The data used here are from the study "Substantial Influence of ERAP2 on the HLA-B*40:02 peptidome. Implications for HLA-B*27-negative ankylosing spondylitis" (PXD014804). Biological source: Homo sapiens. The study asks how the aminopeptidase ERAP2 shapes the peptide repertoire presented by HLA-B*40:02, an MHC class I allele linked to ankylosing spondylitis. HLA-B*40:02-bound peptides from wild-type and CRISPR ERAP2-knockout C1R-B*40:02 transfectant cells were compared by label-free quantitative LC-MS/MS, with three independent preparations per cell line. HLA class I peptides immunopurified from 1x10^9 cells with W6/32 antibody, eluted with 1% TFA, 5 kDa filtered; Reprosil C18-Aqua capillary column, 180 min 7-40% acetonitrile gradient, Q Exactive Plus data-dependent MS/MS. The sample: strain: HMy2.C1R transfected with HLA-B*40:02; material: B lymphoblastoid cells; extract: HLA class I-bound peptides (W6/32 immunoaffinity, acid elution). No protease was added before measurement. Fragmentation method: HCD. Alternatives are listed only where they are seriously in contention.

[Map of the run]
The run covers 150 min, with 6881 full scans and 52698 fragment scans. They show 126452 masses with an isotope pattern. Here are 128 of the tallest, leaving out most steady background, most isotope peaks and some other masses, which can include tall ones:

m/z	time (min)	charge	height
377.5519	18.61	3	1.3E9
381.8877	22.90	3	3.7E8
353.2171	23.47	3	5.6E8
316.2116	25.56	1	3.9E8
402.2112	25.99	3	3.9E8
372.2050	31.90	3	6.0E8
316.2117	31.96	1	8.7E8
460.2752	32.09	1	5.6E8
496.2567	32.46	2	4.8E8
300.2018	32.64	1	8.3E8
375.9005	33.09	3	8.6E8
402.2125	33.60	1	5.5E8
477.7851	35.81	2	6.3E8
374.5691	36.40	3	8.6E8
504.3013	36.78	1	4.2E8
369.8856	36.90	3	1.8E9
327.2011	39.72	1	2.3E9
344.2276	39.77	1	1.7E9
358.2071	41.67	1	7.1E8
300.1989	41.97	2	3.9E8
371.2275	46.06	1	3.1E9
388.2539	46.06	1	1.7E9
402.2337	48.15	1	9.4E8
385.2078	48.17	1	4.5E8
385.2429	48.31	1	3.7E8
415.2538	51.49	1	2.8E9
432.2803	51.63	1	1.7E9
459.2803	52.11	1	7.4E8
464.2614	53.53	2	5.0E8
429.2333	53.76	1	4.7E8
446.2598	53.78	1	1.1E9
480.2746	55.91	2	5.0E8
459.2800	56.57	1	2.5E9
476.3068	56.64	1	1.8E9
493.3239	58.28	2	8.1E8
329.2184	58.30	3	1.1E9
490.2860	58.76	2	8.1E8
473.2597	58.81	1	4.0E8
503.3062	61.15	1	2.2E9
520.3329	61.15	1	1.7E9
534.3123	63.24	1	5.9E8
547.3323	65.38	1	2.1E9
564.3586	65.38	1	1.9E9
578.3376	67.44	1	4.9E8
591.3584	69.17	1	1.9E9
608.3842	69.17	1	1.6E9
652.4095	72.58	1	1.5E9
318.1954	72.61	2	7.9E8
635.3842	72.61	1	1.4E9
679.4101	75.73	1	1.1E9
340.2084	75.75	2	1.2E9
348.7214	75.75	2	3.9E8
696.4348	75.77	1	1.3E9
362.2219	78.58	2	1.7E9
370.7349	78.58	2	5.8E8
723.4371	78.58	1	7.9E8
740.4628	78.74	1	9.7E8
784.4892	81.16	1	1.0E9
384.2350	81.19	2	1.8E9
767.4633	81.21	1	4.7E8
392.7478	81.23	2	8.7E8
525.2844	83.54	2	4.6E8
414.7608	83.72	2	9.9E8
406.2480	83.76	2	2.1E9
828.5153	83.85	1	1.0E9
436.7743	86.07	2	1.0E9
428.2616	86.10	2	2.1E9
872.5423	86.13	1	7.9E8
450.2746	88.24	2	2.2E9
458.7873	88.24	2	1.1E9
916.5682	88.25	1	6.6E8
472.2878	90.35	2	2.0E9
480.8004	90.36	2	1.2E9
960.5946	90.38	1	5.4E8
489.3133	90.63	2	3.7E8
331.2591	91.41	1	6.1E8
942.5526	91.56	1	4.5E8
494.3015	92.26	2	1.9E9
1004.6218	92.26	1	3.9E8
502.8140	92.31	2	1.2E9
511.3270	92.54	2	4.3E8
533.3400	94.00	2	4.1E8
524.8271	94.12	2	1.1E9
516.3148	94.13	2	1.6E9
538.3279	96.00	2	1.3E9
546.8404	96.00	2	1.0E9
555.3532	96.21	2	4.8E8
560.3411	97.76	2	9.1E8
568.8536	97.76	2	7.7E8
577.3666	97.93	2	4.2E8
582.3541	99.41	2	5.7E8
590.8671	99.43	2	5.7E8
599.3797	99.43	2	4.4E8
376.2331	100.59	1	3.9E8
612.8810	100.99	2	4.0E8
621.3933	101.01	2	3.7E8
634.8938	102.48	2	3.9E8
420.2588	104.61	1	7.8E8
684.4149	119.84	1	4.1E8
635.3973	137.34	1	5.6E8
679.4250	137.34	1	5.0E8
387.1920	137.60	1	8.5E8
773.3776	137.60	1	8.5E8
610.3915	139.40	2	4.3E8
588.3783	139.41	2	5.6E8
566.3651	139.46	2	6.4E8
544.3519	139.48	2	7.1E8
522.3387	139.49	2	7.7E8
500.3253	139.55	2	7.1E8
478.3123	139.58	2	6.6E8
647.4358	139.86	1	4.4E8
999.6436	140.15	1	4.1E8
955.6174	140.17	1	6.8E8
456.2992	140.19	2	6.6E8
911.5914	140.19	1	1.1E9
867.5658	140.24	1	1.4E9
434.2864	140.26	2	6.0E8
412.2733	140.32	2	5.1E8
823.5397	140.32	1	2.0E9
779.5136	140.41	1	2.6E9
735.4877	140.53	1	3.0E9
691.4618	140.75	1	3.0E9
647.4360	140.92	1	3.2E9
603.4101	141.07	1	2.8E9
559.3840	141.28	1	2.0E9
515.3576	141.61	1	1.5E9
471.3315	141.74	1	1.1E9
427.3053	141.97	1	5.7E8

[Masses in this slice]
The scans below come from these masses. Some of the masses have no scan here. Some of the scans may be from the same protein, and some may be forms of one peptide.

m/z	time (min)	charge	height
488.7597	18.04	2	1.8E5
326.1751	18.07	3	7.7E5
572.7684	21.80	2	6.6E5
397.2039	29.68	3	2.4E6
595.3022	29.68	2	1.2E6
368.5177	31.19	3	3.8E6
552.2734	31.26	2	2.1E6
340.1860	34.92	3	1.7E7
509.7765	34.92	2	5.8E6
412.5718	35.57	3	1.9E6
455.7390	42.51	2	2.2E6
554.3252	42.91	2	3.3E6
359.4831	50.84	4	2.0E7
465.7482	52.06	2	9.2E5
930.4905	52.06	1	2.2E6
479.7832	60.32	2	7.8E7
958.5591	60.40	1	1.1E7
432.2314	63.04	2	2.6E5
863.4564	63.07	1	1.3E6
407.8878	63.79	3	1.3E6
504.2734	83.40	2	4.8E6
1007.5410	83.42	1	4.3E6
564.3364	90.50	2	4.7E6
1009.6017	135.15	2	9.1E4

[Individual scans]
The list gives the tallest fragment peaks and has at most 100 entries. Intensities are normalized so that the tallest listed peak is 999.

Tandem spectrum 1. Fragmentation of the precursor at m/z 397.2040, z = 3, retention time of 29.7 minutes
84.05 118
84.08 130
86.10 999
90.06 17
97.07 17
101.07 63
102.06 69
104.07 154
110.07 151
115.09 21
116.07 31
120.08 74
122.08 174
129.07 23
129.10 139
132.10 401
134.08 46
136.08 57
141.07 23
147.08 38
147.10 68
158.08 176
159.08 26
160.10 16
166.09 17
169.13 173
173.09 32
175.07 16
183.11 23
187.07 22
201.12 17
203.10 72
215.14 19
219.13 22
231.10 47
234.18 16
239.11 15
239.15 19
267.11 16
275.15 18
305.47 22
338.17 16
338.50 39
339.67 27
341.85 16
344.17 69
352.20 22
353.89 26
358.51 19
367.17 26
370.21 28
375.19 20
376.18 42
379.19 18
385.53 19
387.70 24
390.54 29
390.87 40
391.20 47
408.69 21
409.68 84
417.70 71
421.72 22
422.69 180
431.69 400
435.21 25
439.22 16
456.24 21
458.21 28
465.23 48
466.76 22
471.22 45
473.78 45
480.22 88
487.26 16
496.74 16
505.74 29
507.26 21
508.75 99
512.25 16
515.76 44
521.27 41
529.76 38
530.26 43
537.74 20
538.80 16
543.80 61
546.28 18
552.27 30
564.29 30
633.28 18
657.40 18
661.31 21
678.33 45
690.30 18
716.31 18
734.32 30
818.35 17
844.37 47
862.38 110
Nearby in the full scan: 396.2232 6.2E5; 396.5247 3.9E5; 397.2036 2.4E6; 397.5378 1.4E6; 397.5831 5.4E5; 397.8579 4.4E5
Annotation: [(84.05, "Imm-E-H2O"), (86.10, "Imm-L/I"), (101.07, "Imm-Q"), (102.06, "Imm-E"), (110.07, "Imm-H"), (132.10, "y1"), (203.10, "a2"), (231.10, "b2"), (239.11, "internal-HT"), (367.17, "internal-HTQ"), (376.18, "internal-HHT"), (391.20, "prec-H2O 3+"), (422.69, "b7-H2O 2+"), (431.69, "b7 2+"), (471.22, "b8-H2O 2+"), (480.22, "b8 2+"), (633.28, "b5"), (716.31, "b6-H2O"), (734.32, "b6"), (844.37, "b7-H2O"), (862.38, "b7")]
Potential peptides:
* TEQHHTQPVL, 99%

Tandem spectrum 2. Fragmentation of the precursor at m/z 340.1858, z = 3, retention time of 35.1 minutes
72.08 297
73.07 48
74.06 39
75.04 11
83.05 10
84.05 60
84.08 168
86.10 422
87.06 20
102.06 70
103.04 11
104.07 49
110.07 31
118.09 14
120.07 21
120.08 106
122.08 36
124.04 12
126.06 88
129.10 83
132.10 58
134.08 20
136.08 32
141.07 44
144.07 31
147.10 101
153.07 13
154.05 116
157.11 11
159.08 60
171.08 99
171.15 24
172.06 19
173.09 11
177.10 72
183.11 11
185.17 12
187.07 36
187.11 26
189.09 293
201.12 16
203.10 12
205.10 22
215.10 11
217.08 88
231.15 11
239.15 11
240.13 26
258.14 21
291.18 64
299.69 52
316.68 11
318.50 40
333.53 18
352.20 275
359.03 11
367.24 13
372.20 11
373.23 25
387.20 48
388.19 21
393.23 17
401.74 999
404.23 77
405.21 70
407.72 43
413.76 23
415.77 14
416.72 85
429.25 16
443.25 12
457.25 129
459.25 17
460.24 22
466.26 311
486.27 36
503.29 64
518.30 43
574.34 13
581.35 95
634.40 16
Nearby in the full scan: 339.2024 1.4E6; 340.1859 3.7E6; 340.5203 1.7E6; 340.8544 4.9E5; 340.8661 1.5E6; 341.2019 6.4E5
Annotation: [(72.08, "Imm-V"), (84.05, "Imm-E-H2O"), (102.06, "Imm-E"), (118.09, "y1"), (120.08, "Imm-F"), (159.08, "internal-EG-CO"), (177.10, "internal-GF-CO"), (187.07, "internal-EG"), (189.09, "a2"), (205.10, "internal-GF"), (217.08, "b2"), (291.18, "y5-NH3 2+"), (299.69, "y5 2+"), (373.23, "y6 2+"), (393.23, "y7-NH3 2+"), (401.74, "y7 2+"), (457.25, "y8-H2O 2+"), (466.26, "y8 2+"), (581.35, "y5-NH3")]
Potential peptides:
* SEGFPRRAV, 95%

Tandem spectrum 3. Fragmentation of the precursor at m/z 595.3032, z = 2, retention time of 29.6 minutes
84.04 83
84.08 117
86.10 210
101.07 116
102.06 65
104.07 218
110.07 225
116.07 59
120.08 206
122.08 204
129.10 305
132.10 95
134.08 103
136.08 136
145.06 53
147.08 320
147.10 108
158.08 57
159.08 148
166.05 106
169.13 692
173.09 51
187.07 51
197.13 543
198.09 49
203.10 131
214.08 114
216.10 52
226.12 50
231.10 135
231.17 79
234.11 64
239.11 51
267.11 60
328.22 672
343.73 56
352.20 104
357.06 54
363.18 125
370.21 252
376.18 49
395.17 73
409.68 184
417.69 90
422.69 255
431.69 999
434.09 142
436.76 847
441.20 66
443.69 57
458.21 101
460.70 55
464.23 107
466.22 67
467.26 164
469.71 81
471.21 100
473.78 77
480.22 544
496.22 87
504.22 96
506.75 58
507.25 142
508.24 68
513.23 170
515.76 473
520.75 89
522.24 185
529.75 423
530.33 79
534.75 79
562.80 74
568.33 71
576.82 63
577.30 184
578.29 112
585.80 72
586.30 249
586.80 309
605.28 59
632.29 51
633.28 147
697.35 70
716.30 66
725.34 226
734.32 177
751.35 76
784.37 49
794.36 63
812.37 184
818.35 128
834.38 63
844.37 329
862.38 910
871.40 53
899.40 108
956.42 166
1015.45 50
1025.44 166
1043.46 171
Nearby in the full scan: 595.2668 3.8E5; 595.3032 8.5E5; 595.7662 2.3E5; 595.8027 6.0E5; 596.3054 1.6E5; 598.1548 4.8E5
Same neutral mass as scan 1, in a different charge state and at about the same time. Recurring here: that scan's b2, b5, b6, b7, b7 2+, b8 2+ and y1.
Annotation: [(84.04, "Imm-E-H2O"), (86.10, "Imm-L/I"), (101.07, "Imm-Q"), (102.06, "Imm-E"), (110.07, "Imm-H"), (132.10, "y1"), (203.10, "a2"), (231.10, "b2"), (231.17, "y2"), (328.22, "y3"), (395.17, "internal-EQH"), (422.69, "b7-H2O 2+"), (431.69, "b7 2+"), (464.23, "internal-HTQP"), (471.21, "b8-H2O 2+"), (480.22, "b8 2+"), (496.22, "b4"), (520.75, "b9-H2O 2+"), (529.75, "b9 2+"), (586.30, "prec-H2O 2+"), (586.80, "prec-H2O 2+ isotope"), (605.28, "a5"), (633.28, "b5"), (716.30, "b6-H2O"), (734.32, "b6"), (834.38, "a7"), (844.37, "b7-H2O"), (862.38, "b7")]
Potential peptides:
* TEQHHTQPVL, 99%

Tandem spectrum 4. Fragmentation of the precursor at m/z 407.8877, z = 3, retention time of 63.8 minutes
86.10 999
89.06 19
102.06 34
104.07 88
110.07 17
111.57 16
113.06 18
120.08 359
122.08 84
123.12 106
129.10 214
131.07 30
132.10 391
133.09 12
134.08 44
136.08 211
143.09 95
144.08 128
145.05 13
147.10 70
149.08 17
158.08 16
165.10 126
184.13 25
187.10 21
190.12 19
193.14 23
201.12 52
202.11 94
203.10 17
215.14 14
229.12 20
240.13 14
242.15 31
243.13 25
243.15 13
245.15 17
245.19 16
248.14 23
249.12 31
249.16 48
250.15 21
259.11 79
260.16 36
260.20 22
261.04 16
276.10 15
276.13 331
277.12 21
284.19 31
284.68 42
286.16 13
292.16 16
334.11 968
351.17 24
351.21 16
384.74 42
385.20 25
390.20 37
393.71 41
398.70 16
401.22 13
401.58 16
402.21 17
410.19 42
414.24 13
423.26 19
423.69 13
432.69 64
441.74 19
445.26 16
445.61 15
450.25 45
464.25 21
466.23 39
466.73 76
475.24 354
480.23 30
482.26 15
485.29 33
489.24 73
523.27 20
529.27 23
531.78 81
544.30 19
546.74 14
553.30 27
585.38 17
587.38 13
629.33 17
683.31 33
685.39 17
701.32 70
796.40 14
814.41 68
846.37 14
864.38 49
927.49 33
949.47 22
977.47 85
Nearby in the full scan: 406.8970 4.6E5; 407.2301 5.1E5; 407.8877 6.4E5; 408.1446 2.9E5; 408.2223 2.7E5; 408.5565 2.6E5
Annotation: [(86.10, "Imm-L/I"), (102.06, "Imm-E"), (132.10, "y1"), (136.08, "Imm-Y"), (245.19, "y2"), (351.17, "b6 2+"), (398.70, "b7-H2O 2+"), (402.21, "prec-NH3 3+"), (414.24, "b3"), (480.23, "b8-H2O 2+"), (489.24, "b8 2+"), (529.27, "b4"), (683.31, "b6-H2O"), (701.32, "b6"), (796.40, "b7-H2O"), (814.41, "b7"), (949.47, "a8"), (977.47, "b8")]
Potential peptides:
* REKDGDLYIL, 99%

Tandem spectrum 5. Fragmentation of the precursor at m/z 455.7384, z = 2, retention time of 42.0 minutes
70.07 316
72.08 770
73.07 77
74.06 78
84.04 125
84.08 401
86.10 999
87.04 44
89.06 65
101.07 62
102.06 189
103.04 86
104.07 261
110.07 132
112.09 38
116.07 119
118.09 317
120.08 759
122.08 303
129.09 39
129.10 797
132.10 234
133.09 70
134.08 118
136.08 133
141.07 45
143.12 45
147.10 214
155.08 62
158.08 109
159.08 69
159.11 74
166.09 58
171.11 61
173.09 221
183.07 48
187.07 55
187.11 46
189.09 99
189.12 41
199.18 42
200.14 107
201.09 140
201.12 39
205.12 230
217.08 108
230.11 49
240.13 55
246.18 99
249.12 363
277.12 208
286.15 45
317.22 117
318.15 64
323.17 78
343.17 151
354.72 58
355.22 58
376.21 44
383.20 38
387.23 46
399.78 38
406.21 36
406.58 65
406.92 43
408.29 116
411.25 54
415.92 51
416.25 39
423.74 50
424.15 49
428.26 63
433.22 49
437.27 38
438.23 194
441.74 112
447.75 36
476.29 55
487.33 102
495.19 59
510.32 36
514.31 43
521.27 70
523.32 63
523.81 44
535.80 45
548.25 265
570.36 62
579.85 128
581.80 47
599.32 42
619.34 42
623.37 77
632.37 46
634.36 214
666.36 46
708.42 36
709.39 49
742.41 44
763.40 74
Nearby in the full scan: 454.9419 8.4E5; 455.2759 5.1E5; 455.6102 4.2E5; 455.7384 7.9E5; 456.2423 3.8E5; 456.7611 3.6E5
Annotation: [(72.08, "Imm-V"), (84.04, "Imm-E-H2O"), (84.08, "Imm-K-NH3"), (102.06, "Imm-E"), (118.09, "y1"), (120.08, "Imm-F"), (246.18, "y2"), (249.12, "a2"), (277.12, "b2"), (317.22, "y3"), (318.15, "internal-M[Oxidation]AV"), (423.74, "prec-CH4SO 2+"), (424.15, "b3"), (487.33, "y5"), (495.19, "b4"), (570.36, "y6-CH4SO"), (634.36, "y6"), (763.40, "y7")]
Potential peptides:
* FEM[Oxidation]AVAKV, 99%

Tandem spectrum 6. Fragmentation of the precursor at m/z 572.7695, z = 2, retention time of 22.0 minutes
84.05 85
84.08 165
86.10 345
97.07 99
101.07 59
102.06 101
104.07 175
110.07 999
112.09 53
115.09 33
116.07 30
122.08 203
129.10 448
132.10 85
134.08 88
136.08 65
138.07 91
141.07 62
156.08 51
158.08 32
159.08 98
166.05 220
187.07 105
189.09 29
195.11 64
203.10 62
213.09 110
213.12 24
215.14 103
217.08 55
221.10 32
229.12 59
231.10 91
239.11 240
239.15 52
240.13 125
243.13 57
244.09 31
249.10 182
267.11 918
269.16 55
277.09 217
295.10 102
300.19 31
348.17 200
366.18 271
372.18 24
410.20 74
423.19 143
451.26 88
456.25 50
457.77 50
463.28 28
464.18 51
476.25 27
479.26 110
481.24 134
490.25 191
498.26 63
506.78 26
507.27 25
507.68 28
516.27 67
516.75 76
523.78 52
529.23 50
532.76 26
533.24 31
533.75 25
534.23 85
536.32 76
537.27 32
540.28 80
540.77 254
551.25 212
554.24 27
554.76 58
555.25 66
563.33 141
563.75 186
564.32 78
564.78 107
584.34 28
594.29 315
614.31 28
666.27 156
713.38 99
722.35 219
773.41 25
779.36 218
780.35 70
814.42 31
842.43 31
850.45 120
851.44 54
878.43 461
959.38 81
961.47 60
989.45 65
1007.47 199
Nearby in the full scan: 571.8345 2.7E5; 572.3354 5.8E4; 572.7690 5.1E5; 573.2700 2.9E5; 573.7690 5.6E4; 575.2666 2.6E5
Annotation: [(84.05, "Imm-E-H2O"), (84.08, "Imm-K-NH3"), (86.10, "Imm-L/I"), (101.07, "Imm-Q"), (102.06, "Imm-E"), (110.07, "Imm-H"), (166.05, "y1"), (229.12, "internal-EV"), (231.10, "y2-CH4SO"), (239.11, "a2"), (240.13, "b4 2+"), (244.09, "internal-DQ"), (249.10, "b2-H2O"), (267.11, "b2"), (277.09, "y2-H2O"), (295.10, "y2"), (348.17, "b3-H2O"), (366.18, "b3"), (423.19, "y3"), (456.25, "internal-VLDQ"), (479.26, "b4"), (481.24, "b8-H2O 2+"), (490.25, "b8 2+"), (533.24, "y4-H2O"), (534.23, "y4-NH3"), (540.77, "prec-CH4SO 2+"), (551.25, "y4"), (594.29, "b5"), (666.27, "y5"), (722.35, "b6"), (779.36, "y6"), (850.45, "b7"), (878.43, "y7"), (961.47, "b8-H2O"), (989.45, "y8-H2O"), (1007.47, "y8")]
Potential peptides:
* HEVLDQKEM[Oxidation], 99%

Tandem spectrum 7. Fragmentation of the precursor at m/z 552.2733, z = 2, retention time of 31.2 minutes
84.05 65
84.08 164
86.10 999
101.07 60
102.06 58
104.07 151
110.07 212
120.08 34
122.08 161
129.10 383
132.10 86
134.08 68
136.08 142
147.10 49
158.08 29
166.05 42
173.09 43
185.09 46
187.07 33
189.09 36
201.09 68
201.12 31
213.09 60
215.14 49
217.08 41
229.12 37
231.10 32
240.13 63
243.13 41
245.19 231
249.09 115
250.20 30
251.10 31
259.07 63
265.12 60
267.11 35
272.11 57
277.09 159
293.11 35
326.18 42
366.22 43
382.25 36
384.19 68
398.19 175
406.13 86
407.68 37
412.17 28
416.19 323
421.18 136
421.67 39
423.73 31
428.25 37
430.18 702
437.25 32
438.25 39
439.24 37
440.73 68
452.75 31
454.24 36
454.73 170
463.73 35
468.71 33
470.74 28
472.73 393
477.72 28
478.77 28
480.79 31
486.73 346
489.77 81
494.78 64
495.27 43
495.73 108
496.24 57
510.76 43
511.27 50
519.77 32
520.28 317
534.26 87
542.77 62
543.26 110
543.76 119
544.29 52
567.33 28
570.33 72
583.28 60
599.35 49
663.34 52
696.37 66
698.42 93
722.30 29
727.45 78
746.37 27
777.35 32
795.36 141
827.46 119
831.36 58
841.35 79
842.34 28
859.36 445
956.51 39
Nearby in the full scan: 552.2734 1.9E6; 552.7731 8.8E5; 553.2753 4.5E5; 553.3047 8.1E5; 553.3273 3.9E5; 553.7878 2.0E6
Annotation: [(84.05, "Imm-E-H2O"), (84.08, "Imm-K-NH3"), (86.10, "Imm-L/I"), (102.06, "Imm-E"), (110.07, "Imm-H"), (132.10, "y1"), (189.09, "internal-TS"), (213.09, "b2-CH4SO"), (245.19, "y2"), (249.09, "a2"), (259.07, "b2-H2O"), (277.09, "b2"), (382.25, "y3"), (406.13, "b3"), (421.18, "b7-H2O 2+"), (421.67, "b7-NH3 2+"), (430.18, "b7 2+"), (454.24, "internal-KTSH"), (477.72, "b8-H2O 2+"), (486.73, "b8 2+"), (520.28, "prec-CH4SO 2+"), (543.76, "prec-NH3 2+"), (570.33, "y5"), (698.42, "y6"), (722.30, "b6"), (795.36, "b7-CH4SO"), (827.46, "y7"), (841.35, "b7-H2O"), (842.34, "b7-NH3"), (859.36, "b7"), (956.51, "y8")]
Potential peptides:
* M[Oxidation]EEKTSHIL, 99%

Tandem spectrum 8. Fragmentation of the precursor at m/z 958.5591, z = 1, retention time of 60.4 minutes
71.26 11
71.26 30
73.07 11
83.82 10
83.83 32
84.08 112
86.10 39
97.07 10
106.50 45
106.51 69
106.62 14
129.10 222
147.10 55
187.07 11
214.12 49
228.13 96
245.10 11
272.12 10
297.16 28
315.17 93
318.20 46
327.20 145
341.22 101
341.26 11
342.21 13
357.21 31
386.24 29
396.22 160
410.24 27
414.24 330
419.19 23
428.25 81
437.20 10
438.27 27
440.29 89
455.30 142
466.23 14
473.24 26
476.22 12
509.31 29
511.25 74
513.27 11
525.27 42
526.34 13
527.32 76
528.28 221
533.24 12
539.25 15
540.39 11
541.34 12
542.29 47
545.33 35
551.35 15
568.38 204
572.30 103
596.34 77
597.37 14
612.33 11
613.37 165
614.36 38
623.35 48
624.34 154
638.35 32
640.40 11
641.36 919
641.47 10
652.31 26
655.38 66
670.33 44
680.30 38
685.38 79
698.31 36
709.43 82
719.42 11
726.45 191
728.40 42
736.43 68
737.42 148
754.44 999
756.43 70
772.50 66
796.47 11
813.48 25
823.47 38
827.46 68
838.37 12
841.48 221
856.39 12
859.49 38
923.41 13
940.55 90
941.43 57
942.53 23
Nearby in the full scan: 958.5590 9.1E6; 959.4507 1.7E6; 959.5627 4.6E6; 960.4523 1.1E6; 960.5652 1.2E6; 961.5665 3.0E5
Annotation: [(84.08, "Imm-K-NH3"), (86.10, "Imm-L/I"), (187.07, "b2"), (214.12, "internal-VN"), (228.13, "internal-NI"), (315.17, "b3"), (318.20, "y3"), (327.20, "internal-VNI"), (341.22, "internal-NII"), (342.21, "internal-KVN"), (357.21, "internal-EKV"), (386.24, "a4"), (396.22, "b4-H2O"), (414.24, "b4"), (428.25, "internal-NIIS"), (440.29, "internal-VNII"), (455.30, "internal-KVNI"), (511.25, "b5-NH3"), (527.32, "y5-H2O"), (528.28, "b5"), (545.33, "y5"), (613.37, "a6"), (623.35, "b6-H2O"), (624.34, "b6-NH3"), (641.36, "b6"), (726.45, "a7"), (736.43, "b7-H2O"), (737.42, "b7-NH3"), (754.44, "b7"), (772.50, "y7"), (813.48, "a8"), (823.47, "b8-H2O"), (841.48, "b8"), (940.55, "prec-H2O")]
Potential peptides:
* GEKVNIISV, 99%

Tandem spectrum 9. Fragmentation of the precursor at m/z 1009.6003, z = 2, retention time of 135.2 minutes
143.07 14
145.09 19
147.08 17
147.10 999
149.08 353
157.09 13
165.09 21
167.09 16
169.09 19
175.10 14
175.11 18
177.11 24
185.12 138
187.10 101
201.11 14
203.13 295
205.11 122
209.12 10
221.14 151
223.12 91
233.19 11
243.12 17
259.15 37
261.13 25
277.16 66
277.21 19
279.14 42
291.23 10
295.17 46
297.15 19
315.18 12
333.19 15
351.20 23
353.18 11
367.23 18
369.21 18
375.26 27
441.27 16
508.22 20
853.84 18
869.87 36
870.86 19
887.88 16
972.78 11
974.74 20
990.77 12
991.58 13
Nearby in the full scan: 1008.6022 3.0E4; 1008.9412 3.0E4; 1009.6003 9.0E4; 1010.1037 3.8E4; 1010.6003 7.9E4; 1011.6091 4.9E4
Annotation: none made
Potential peptides: unassigned

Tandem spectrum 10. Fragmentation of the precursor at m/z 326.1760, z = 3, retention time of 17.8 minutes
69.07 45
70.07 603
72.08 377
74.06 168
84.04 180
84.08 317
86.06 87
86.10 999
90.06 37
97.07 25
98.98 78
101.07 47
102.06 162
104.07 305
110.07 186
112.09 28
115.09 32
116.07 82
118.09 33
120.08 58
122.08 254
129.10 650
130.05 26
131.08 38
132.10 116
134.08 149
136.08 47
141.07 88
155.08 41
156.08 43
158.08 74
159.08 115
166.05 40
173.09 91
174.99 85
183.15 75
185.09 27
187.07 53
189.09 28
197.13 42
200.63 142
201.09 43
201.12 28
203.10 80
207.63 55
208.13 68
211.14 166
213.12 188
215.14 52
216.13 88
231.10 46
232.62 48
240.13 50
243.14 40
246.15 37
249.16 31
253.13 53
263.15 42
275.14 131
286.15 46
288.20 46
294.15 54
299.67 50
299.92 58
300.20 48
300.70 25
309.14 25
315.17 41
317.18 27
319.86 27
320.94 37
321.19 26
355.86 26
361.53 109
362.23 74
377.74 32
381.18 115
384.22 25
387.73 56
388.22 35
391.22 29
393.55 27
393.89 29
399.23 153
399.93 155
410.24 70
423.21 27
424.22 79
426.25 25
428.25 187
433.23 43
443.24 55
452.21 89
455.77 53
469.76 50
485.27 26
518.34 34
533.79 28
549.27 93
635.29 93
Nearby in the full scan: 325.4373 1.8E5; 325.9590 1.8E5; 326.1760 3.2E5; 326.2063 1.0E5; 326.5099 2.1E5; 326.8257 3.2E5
Annotation: [(70.07, "Imm-P"), (84.04, "Imm-E-H2O"), (84.08, "Imm-K-NH3"), (86.10, "Imm-L/I"), (102.06, "Imm-E"), (159.08, "a2"), (166.05, "y1"), (187.07, "b2"), (263.15, "b5 2+"), (275.14, "y5 2+"), (294.15, "y2"), (315.17, "b3"), (317.18, "y3-CH4SO"), (381.18, "y3"), (384.22, "internal-PASK"), (410.24, "b4-H2O"), (428.25, "b4"), (452.21, "y4"), (485.27, "y5-CH4SO"), (549.27, "y5")]
Potential peptides:
* GEKIPASKM[Oxidation], 98%

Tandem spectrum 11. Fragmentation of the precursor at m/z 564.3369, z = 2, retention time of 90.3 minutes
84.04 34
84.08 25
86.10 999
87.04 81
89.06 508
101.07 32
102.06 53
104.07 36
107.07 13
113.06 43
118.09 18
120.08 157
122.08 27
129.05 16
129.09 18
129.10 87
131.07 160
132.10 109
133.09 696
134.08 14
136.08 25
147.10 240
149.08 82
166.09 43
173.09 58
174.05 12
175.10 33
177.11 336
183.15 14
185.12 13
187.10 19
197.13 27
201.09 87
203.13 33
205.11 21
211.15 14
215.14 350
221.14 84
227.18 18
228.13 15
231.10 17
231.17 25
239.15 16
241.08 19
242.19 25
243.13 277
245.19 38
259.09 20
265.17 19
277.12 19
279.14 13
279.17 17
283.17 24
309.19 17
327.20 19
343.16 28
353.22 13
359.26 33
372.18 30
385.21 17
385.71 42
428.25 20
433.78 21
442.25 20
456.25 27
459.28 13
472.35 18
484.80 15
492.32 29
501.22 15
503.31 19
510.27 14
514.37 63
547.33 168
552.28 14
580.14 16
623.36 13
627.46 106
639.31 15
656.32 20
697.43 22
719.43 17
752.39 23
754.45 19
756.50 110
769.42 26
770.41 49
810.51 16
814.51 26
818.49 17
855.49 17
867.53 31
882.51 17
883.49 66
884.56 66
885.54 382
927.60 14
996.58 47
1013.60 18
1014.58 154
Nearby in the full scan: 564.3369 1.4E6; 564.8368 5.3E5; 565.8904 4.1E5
Annotation: [(84.04, "Imm-E-H2O"), (86.10, "Imm-L/I"), (102.06, "Imm-E"), (132.10, "y1"), (215.14, "a2"), (227.18, "y2-H2O"), (243.13, "b2"), (245.19, "y2"), (372.18, "b3"), (442.25, "b7 2+"), (510.27, "b4-H2O"), (623.36, "b5-H2O"), (754.45, "b6"), (756.50, "y6"), (855.49, "a7"), (867.53, "y7-H2O"), (883.49, "b7"), (885.54, "y7"), (996.58, "b8"), (1014.58, "y8")]
Potential peptides:
* LEERLIELL, 99%

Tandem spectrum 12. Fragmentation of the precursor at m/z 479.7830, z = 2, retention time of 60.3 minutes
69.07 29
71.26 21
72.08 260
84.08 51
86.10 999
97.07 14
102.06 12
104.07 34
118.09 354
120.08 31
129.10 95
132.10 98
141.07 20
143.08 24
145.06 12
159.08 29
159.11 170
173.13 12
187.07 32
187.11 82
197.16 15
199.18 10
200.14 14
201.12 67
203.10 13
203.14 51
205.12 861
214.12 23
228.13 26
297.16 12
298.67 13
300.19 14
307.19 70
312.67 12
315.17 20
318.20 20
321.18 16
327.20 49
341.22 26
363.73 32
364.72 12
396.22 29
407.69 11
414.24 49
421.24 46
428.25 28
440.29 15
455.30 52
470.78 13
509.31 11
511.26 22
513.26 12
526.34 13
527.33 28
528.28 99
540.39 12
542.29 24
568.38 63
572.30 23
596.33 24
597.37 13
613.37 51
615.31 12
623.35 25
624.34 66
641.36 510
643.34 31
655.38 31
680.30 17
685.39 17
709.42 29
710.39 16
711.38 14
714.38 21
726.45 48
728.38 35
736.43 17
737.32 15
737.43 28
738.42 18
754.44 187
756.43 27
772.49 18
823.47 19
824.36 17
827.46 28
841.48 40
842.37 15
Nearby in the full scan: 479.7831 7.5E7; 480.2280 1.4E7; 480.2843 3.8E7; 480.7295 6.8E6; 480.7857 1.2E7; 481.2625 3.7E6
The same neutral mass as scan 8, at another charge and at about the same time. Shared peaks include scan 8's b3, b4, b5, b6, b7, b8, y3 and y7.
Annotation: [(72.08, "Imm-V"), (84.08, "Imm-K-NH3"), (86.10, "Imm-L/I"), (102.06, "Imm-E"), (118.09, "y1"), (159.08, "a2"), (173.13, "internal-IS-CO"), (187.07, "b2"), (187.11, "y2-H2O"), (200.14, "internal-NI-CO"), (201.12, "internal-IS"), (205.12, "y2"), (214.12, "internal-VN"), (228.13, "internal-NI"), (297.16, "b3-H2O"), (300.19, "y3-H2O"), (312.67, "b6-NH3 2+"), (315.17, "b3"), (318.20, "y3"), (321.18, "b6 2+"), (327.20, "internal-VNI"), (341.22, "internal-NII"), (396.22, "b4-H2O"), (414.24, "b4"), (421.24, "b8 2+"), (428.25, "internal-NIIS"), (440.29, "internal-VNII"), (455.30, "internal-KVNI"), (470.78, "prec-H2O 2+"), (511.26, "b5-NH3"), (528.28, "b5"), (613.37, "a6"), (623.35, "b6-H2O"), (624.34, "b6-NH3"), (641.36, "b6"), (726.45, "a7"), (736.43, "b7-H2O"), (754.44, "b7"), (772.49, "y7"), (823.47, "b8-H2O"), (841.48, "b8")]
Potential peptides:
* GEKVNIISV, 99%

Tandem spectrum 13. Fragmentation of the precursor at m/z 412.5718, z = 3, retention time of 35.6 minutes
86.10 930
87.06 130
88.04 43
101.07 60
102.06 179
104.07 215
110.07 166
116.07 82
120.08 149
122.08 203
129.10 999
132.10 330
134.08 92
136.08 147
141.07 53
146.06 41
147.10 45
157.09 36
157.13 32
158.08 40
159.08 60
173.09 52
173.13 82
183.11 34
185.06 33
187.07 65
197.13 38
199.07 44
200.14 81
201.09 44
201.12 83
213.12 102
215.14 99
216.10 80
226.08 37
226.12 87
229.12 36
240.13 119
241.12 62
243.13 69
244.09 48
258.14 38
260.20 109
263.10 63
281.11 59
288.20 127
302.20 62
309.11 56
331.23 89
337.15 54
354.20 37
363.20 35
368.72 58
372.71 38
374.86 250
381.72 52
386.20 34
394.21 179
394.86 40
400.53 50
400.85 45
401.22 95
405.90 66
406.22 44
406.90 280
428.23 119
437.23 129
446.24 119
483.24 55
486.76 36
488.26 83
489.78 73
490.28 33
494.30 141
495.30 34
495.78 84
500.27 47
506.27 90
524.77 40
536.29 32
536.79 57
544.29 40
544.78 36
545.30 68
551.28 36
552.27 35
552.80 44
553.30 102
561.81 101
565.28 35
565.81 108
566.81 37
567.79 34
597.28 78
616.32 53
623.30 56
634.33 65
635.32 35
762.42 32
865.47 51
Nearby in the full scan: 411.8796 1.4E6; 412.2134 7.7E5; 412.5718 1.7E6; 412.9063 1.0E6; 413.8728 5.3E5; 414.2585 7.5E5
Annotation: [(86.10, "Imm-L/I"), (87.06, "Imm-N"), (102.06, "Imm-E"), (132.10, "y1"), (136.08, "Imm-Y"), (240.13, "b2-H2O"), (241.12, "b2-NH3"), (258.14, "b2"), (260.20, "y2"), (331.23, "y3"), (354.20, "b3-NH3"), (363.20, "b6-NH3 2+"), (368.72, "y6 2+"), (406.90, "prec-NH3 3+"), (483.24, "b4-NH3"), (489.78, "y8 2+"), (494.30, "y4"), (500.27, "b4"), (544.29, "b9-NH3 2+"), (545.30, "y9-H2O 2+"), (597.28, "b5-NH3"), (865.47, "y7")]
Potential peptides:
* KELENKYAKL, 99%

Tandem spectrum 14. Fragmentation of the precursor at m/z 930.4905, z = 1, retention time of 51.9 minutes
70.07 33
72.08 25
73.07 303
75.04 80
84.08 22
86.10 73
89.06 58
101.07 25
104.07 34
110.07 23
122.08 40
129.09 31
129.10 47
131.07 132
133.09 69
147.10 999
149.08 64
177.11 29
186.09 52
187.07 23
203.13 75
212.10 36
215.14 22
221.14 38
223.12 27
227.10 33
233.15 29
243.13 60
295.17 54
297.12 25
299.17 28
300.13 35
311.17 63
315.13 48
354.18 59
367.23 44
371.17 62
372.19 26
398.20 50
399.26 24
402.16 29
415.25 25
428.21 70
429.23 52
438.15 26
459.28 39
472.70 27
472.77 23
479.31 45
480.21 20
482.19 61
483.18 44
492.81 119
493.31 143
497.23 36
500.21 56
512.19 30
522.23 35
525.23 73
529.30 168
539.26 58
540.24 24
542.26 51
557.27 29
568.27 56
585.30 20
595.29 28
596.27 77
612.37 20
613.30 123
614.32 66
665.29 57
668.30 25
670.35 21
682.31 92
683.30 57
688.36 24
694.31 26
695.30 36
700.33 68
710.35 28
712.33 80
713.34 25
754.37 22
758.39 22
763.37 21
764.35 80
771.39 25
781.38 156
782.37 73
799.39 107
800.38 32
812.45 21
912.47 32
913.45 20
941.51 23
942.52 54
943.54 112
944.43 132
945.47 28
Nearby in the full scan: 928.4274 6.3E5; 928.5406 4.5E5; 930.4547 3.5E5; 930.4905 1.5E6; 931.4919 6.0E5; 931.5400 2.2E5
Annotation: [(72.08, "Imm-V"), (86.10, "Imm-L/I"), (101.07, "Imm-Q"), (215.14, "a2"), (243.13, "b2"), (297.12, "internal-EGQ-H2O"), (315.13, "internal-EGQ"), (371.17, "internal-GQNA"), (372.19, "internal-NASV"), (428.21, "b4"), (525.23, "b5-NH3"), (542.26, "b5"), (595.29, "b6-H2O"), (596.27, "b6-NH3"), (613.30, "b6"), (614.32, "y6-NH3"), (670.35, "y7-H2O"), (682.31, "b7-H2O"), (683.30, "b7-NH3"), (688.36, "y7"), (700.33, "b7"), (781.38, "b8-H2O"), (782.37, "b8-NH3"), (799.39, "b8"), (800.38, "y8-NH3"), (912.47, "prec-H2O"), (913.45, "prec-NH3")]
Potential peptides:
* LEGQNASVL, 99%

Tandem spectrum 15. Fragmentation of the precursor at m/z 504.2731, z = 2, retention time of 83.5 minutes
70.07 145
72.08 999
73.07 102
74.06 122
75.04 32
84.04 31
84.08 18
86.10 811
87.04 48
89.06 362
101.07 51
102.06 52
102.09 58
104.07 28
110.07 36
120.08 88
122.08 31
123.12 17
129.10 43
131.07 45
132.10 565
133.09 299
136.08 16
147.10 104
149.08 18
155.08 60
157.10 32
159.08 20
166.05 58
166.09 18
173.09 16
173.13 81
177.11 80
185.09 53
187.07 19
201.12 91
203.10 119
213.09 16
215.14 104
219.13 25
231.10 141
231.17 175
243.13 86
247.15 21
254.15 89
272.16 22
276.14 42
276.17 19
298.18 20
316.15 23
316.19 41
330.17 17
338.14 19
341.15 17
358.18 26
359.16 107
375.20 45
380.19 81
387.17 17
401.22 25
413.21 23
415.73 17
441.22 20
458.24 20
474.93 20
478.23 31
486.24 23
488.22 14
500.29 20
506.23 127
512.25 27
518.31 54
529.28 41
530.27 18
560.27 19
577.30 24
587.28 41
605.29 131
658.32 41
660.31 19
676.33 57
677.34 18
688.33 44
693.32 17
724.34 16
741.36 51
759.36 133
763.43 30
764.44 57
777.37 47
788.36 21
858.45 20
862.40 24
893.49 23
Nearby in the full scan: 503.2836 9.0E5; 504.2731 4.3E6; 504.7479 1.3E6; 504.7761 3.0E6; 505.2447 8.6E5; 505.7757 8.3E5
Annotation: [(72.08, "Imm-V"), (74.06, "a1"), (84.04, "Imm-E-H2O"), (86.10, "Imm-L/I"), (101.07, "Imm-Q"), (102.06, "Imm-E"), (120.08, "Imm-F"), (132.10, "y1"), (155.08, "internal-AT-H2O"), (173.09, "internal-AT"), (173.13, "internal-TV-CO"), (201.12, "internal-TV"), (203.10, "a2"), (213.09, "b2-H2O"), (231.10, "b2"), (231.17, "y2"), (247.15, "internal-FV"), (254.15, "internal-VAT-H2O"), (272.16, "internal-VAT"), (276.14, "internal-QF"), (341.15, "b3-H2O"), (359.16, "b3"), (375.20, "internal-QFV"), (478.23, "a4"), (488.22, "b4-H2O"), (506.23, "b4"), (577.30, "a5"), (587.28, "b5-H2O"), (605.29, "b5"), (658.32, "b6-H2O"), (676.33, "b6"), (759.36, "b7-H2O")]
Potential peptides:
* TEQFVATVL, 99%

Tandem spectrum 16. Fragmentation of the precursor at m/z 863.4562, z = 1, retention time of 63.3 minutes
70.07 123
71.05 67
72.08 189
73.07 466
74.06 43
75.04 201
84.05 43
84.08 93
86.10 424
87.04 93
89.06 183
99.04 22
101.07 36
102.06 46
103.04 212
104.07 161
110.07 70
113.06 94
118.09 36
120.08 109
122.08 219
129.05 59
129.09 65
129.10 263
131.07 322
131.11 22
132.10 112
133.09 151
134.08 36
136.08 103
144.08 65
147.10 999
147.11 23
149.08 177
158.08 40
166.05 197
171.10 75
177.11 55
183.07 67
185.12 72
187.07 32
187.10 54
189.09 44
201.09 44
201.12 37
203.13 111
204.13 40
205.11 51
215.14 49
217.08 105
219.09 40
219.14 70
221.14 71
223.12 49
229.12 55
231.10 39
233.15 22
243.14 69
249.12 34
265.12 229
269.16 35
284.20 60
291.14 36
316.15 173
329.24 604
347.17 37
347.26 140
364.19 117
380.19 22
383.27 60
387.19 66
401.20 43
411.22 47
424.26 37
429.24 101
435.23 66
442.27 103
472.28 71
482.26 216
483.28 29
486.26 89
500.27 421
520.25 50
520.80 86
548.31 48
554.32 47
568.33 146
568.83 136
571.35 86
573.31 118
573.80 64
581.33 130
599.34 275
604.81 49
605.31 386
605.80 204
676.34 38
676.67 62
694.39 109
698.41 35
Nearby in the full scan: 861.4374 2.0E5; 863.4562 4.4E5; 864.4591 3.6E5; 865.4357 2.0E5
Annotation: [(72.08, "Imm-V"), (84.05, "Imm-E-H2O"), (86.10, "Imm-L/I"), (102.06, "Imm-E"), (166.05, "y1"), (189.09, "a2"), (201.12, "y2-CH4SO"), (217.08, "b2"), (265.12, "y2"), (284.20, "internal-VLA"), (316.15, "b3"), (364.19, "y3"), (383.27, "internal-VLAV"), (411.22, "b4-H2O"), (429.24, "b4"), (435.23, "y4"), (472.28, "a5"), (482.26, "b5-H2O"), (500.27, "b5"), (548.31, "y5"), (581.33, "b6-H2O"), (599.34, "b6"), (698.41, "b7")]
Potential peptides:
* SEVLAVVM[Oxidation], 99%

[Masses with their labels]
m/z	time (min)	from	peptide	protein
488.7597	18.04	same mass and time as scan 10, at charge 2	GEKIPASKM[Oxidation]	SF3A1
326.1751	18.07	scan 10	GEKIPASKM[Oxidation]	SF3A1
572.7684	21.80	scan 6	HEVLDQKEM[Oxidation]	GOLGB1
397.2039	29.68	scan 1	TEQHHTQPVL	GOLGB1
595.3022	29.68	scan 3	TEQHHTQPVL	GOLGB1
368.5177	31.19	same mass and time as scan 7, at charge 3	M[Oxidation]EEKTSHIL	GOLGB1
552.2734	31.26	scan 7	M[Oxidation]EEKTSHIL	GOLGB1
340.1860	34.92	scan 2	SEGFPRRAV	BRAT1
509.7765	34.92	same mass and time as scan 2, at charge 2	SEGFPRRAV	BRAT1
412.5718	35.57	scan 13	KELENKYAKL	GOLGB1
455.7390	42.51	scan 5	FEM[Oxidation]AVAKV	PSMC5
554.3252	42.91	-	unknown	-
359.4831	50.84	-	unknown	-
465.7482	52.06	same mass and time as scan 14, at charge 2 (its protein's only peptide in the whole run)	LEGQNASVL	KIF22 (rests on one peptide)
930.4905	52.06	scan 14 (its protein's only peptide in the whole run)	LEGQNASVL	KIF22 (rests on one peptide)
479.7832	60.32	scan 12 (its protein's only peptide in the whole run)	GEKVNIISV	EIF2A (rests on one peptide)
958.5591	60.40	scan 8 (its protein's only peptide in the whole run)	GEKVNIISV	EIF2A (rests on one peptide)
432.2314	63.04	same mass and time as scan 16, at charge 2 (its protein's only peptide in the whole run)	SEVLAVVM[Oxidation]	SYMPK (rests on one peptide)
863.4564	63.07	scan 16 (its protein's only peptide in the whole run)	SEVLAVVM[Oxidation]	SYMPK (rests on one peptide)
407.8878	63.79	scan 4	REKDGDLYIL	HS2ST1
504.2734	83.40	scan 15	TEQFVATVL	BRAT1
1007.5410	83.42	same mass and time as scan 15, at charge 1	TEQFVATVL	BRAT1
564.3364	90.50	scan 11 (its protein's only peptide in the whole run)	LEERLIELL	FYCO1 (rests on one peptide)
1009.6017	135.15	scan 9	unknown	-

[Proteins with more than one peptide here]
- Scans 1, 3, 6, 7 and 13: 4 peptides of Golgin subfamily B member 1 (GOLGB1, Q14789). These scans cover residues 374-382, 590-598, 1271-1280 and 2563-2572 of its 3259 residues.
- Scans 2 and 15: 2 peptides of Integrator complex assembly factor BRAT1 (BRAT1, Q6PJG6). These scans cover residues 604-612 and 631-639 of its 821 residues.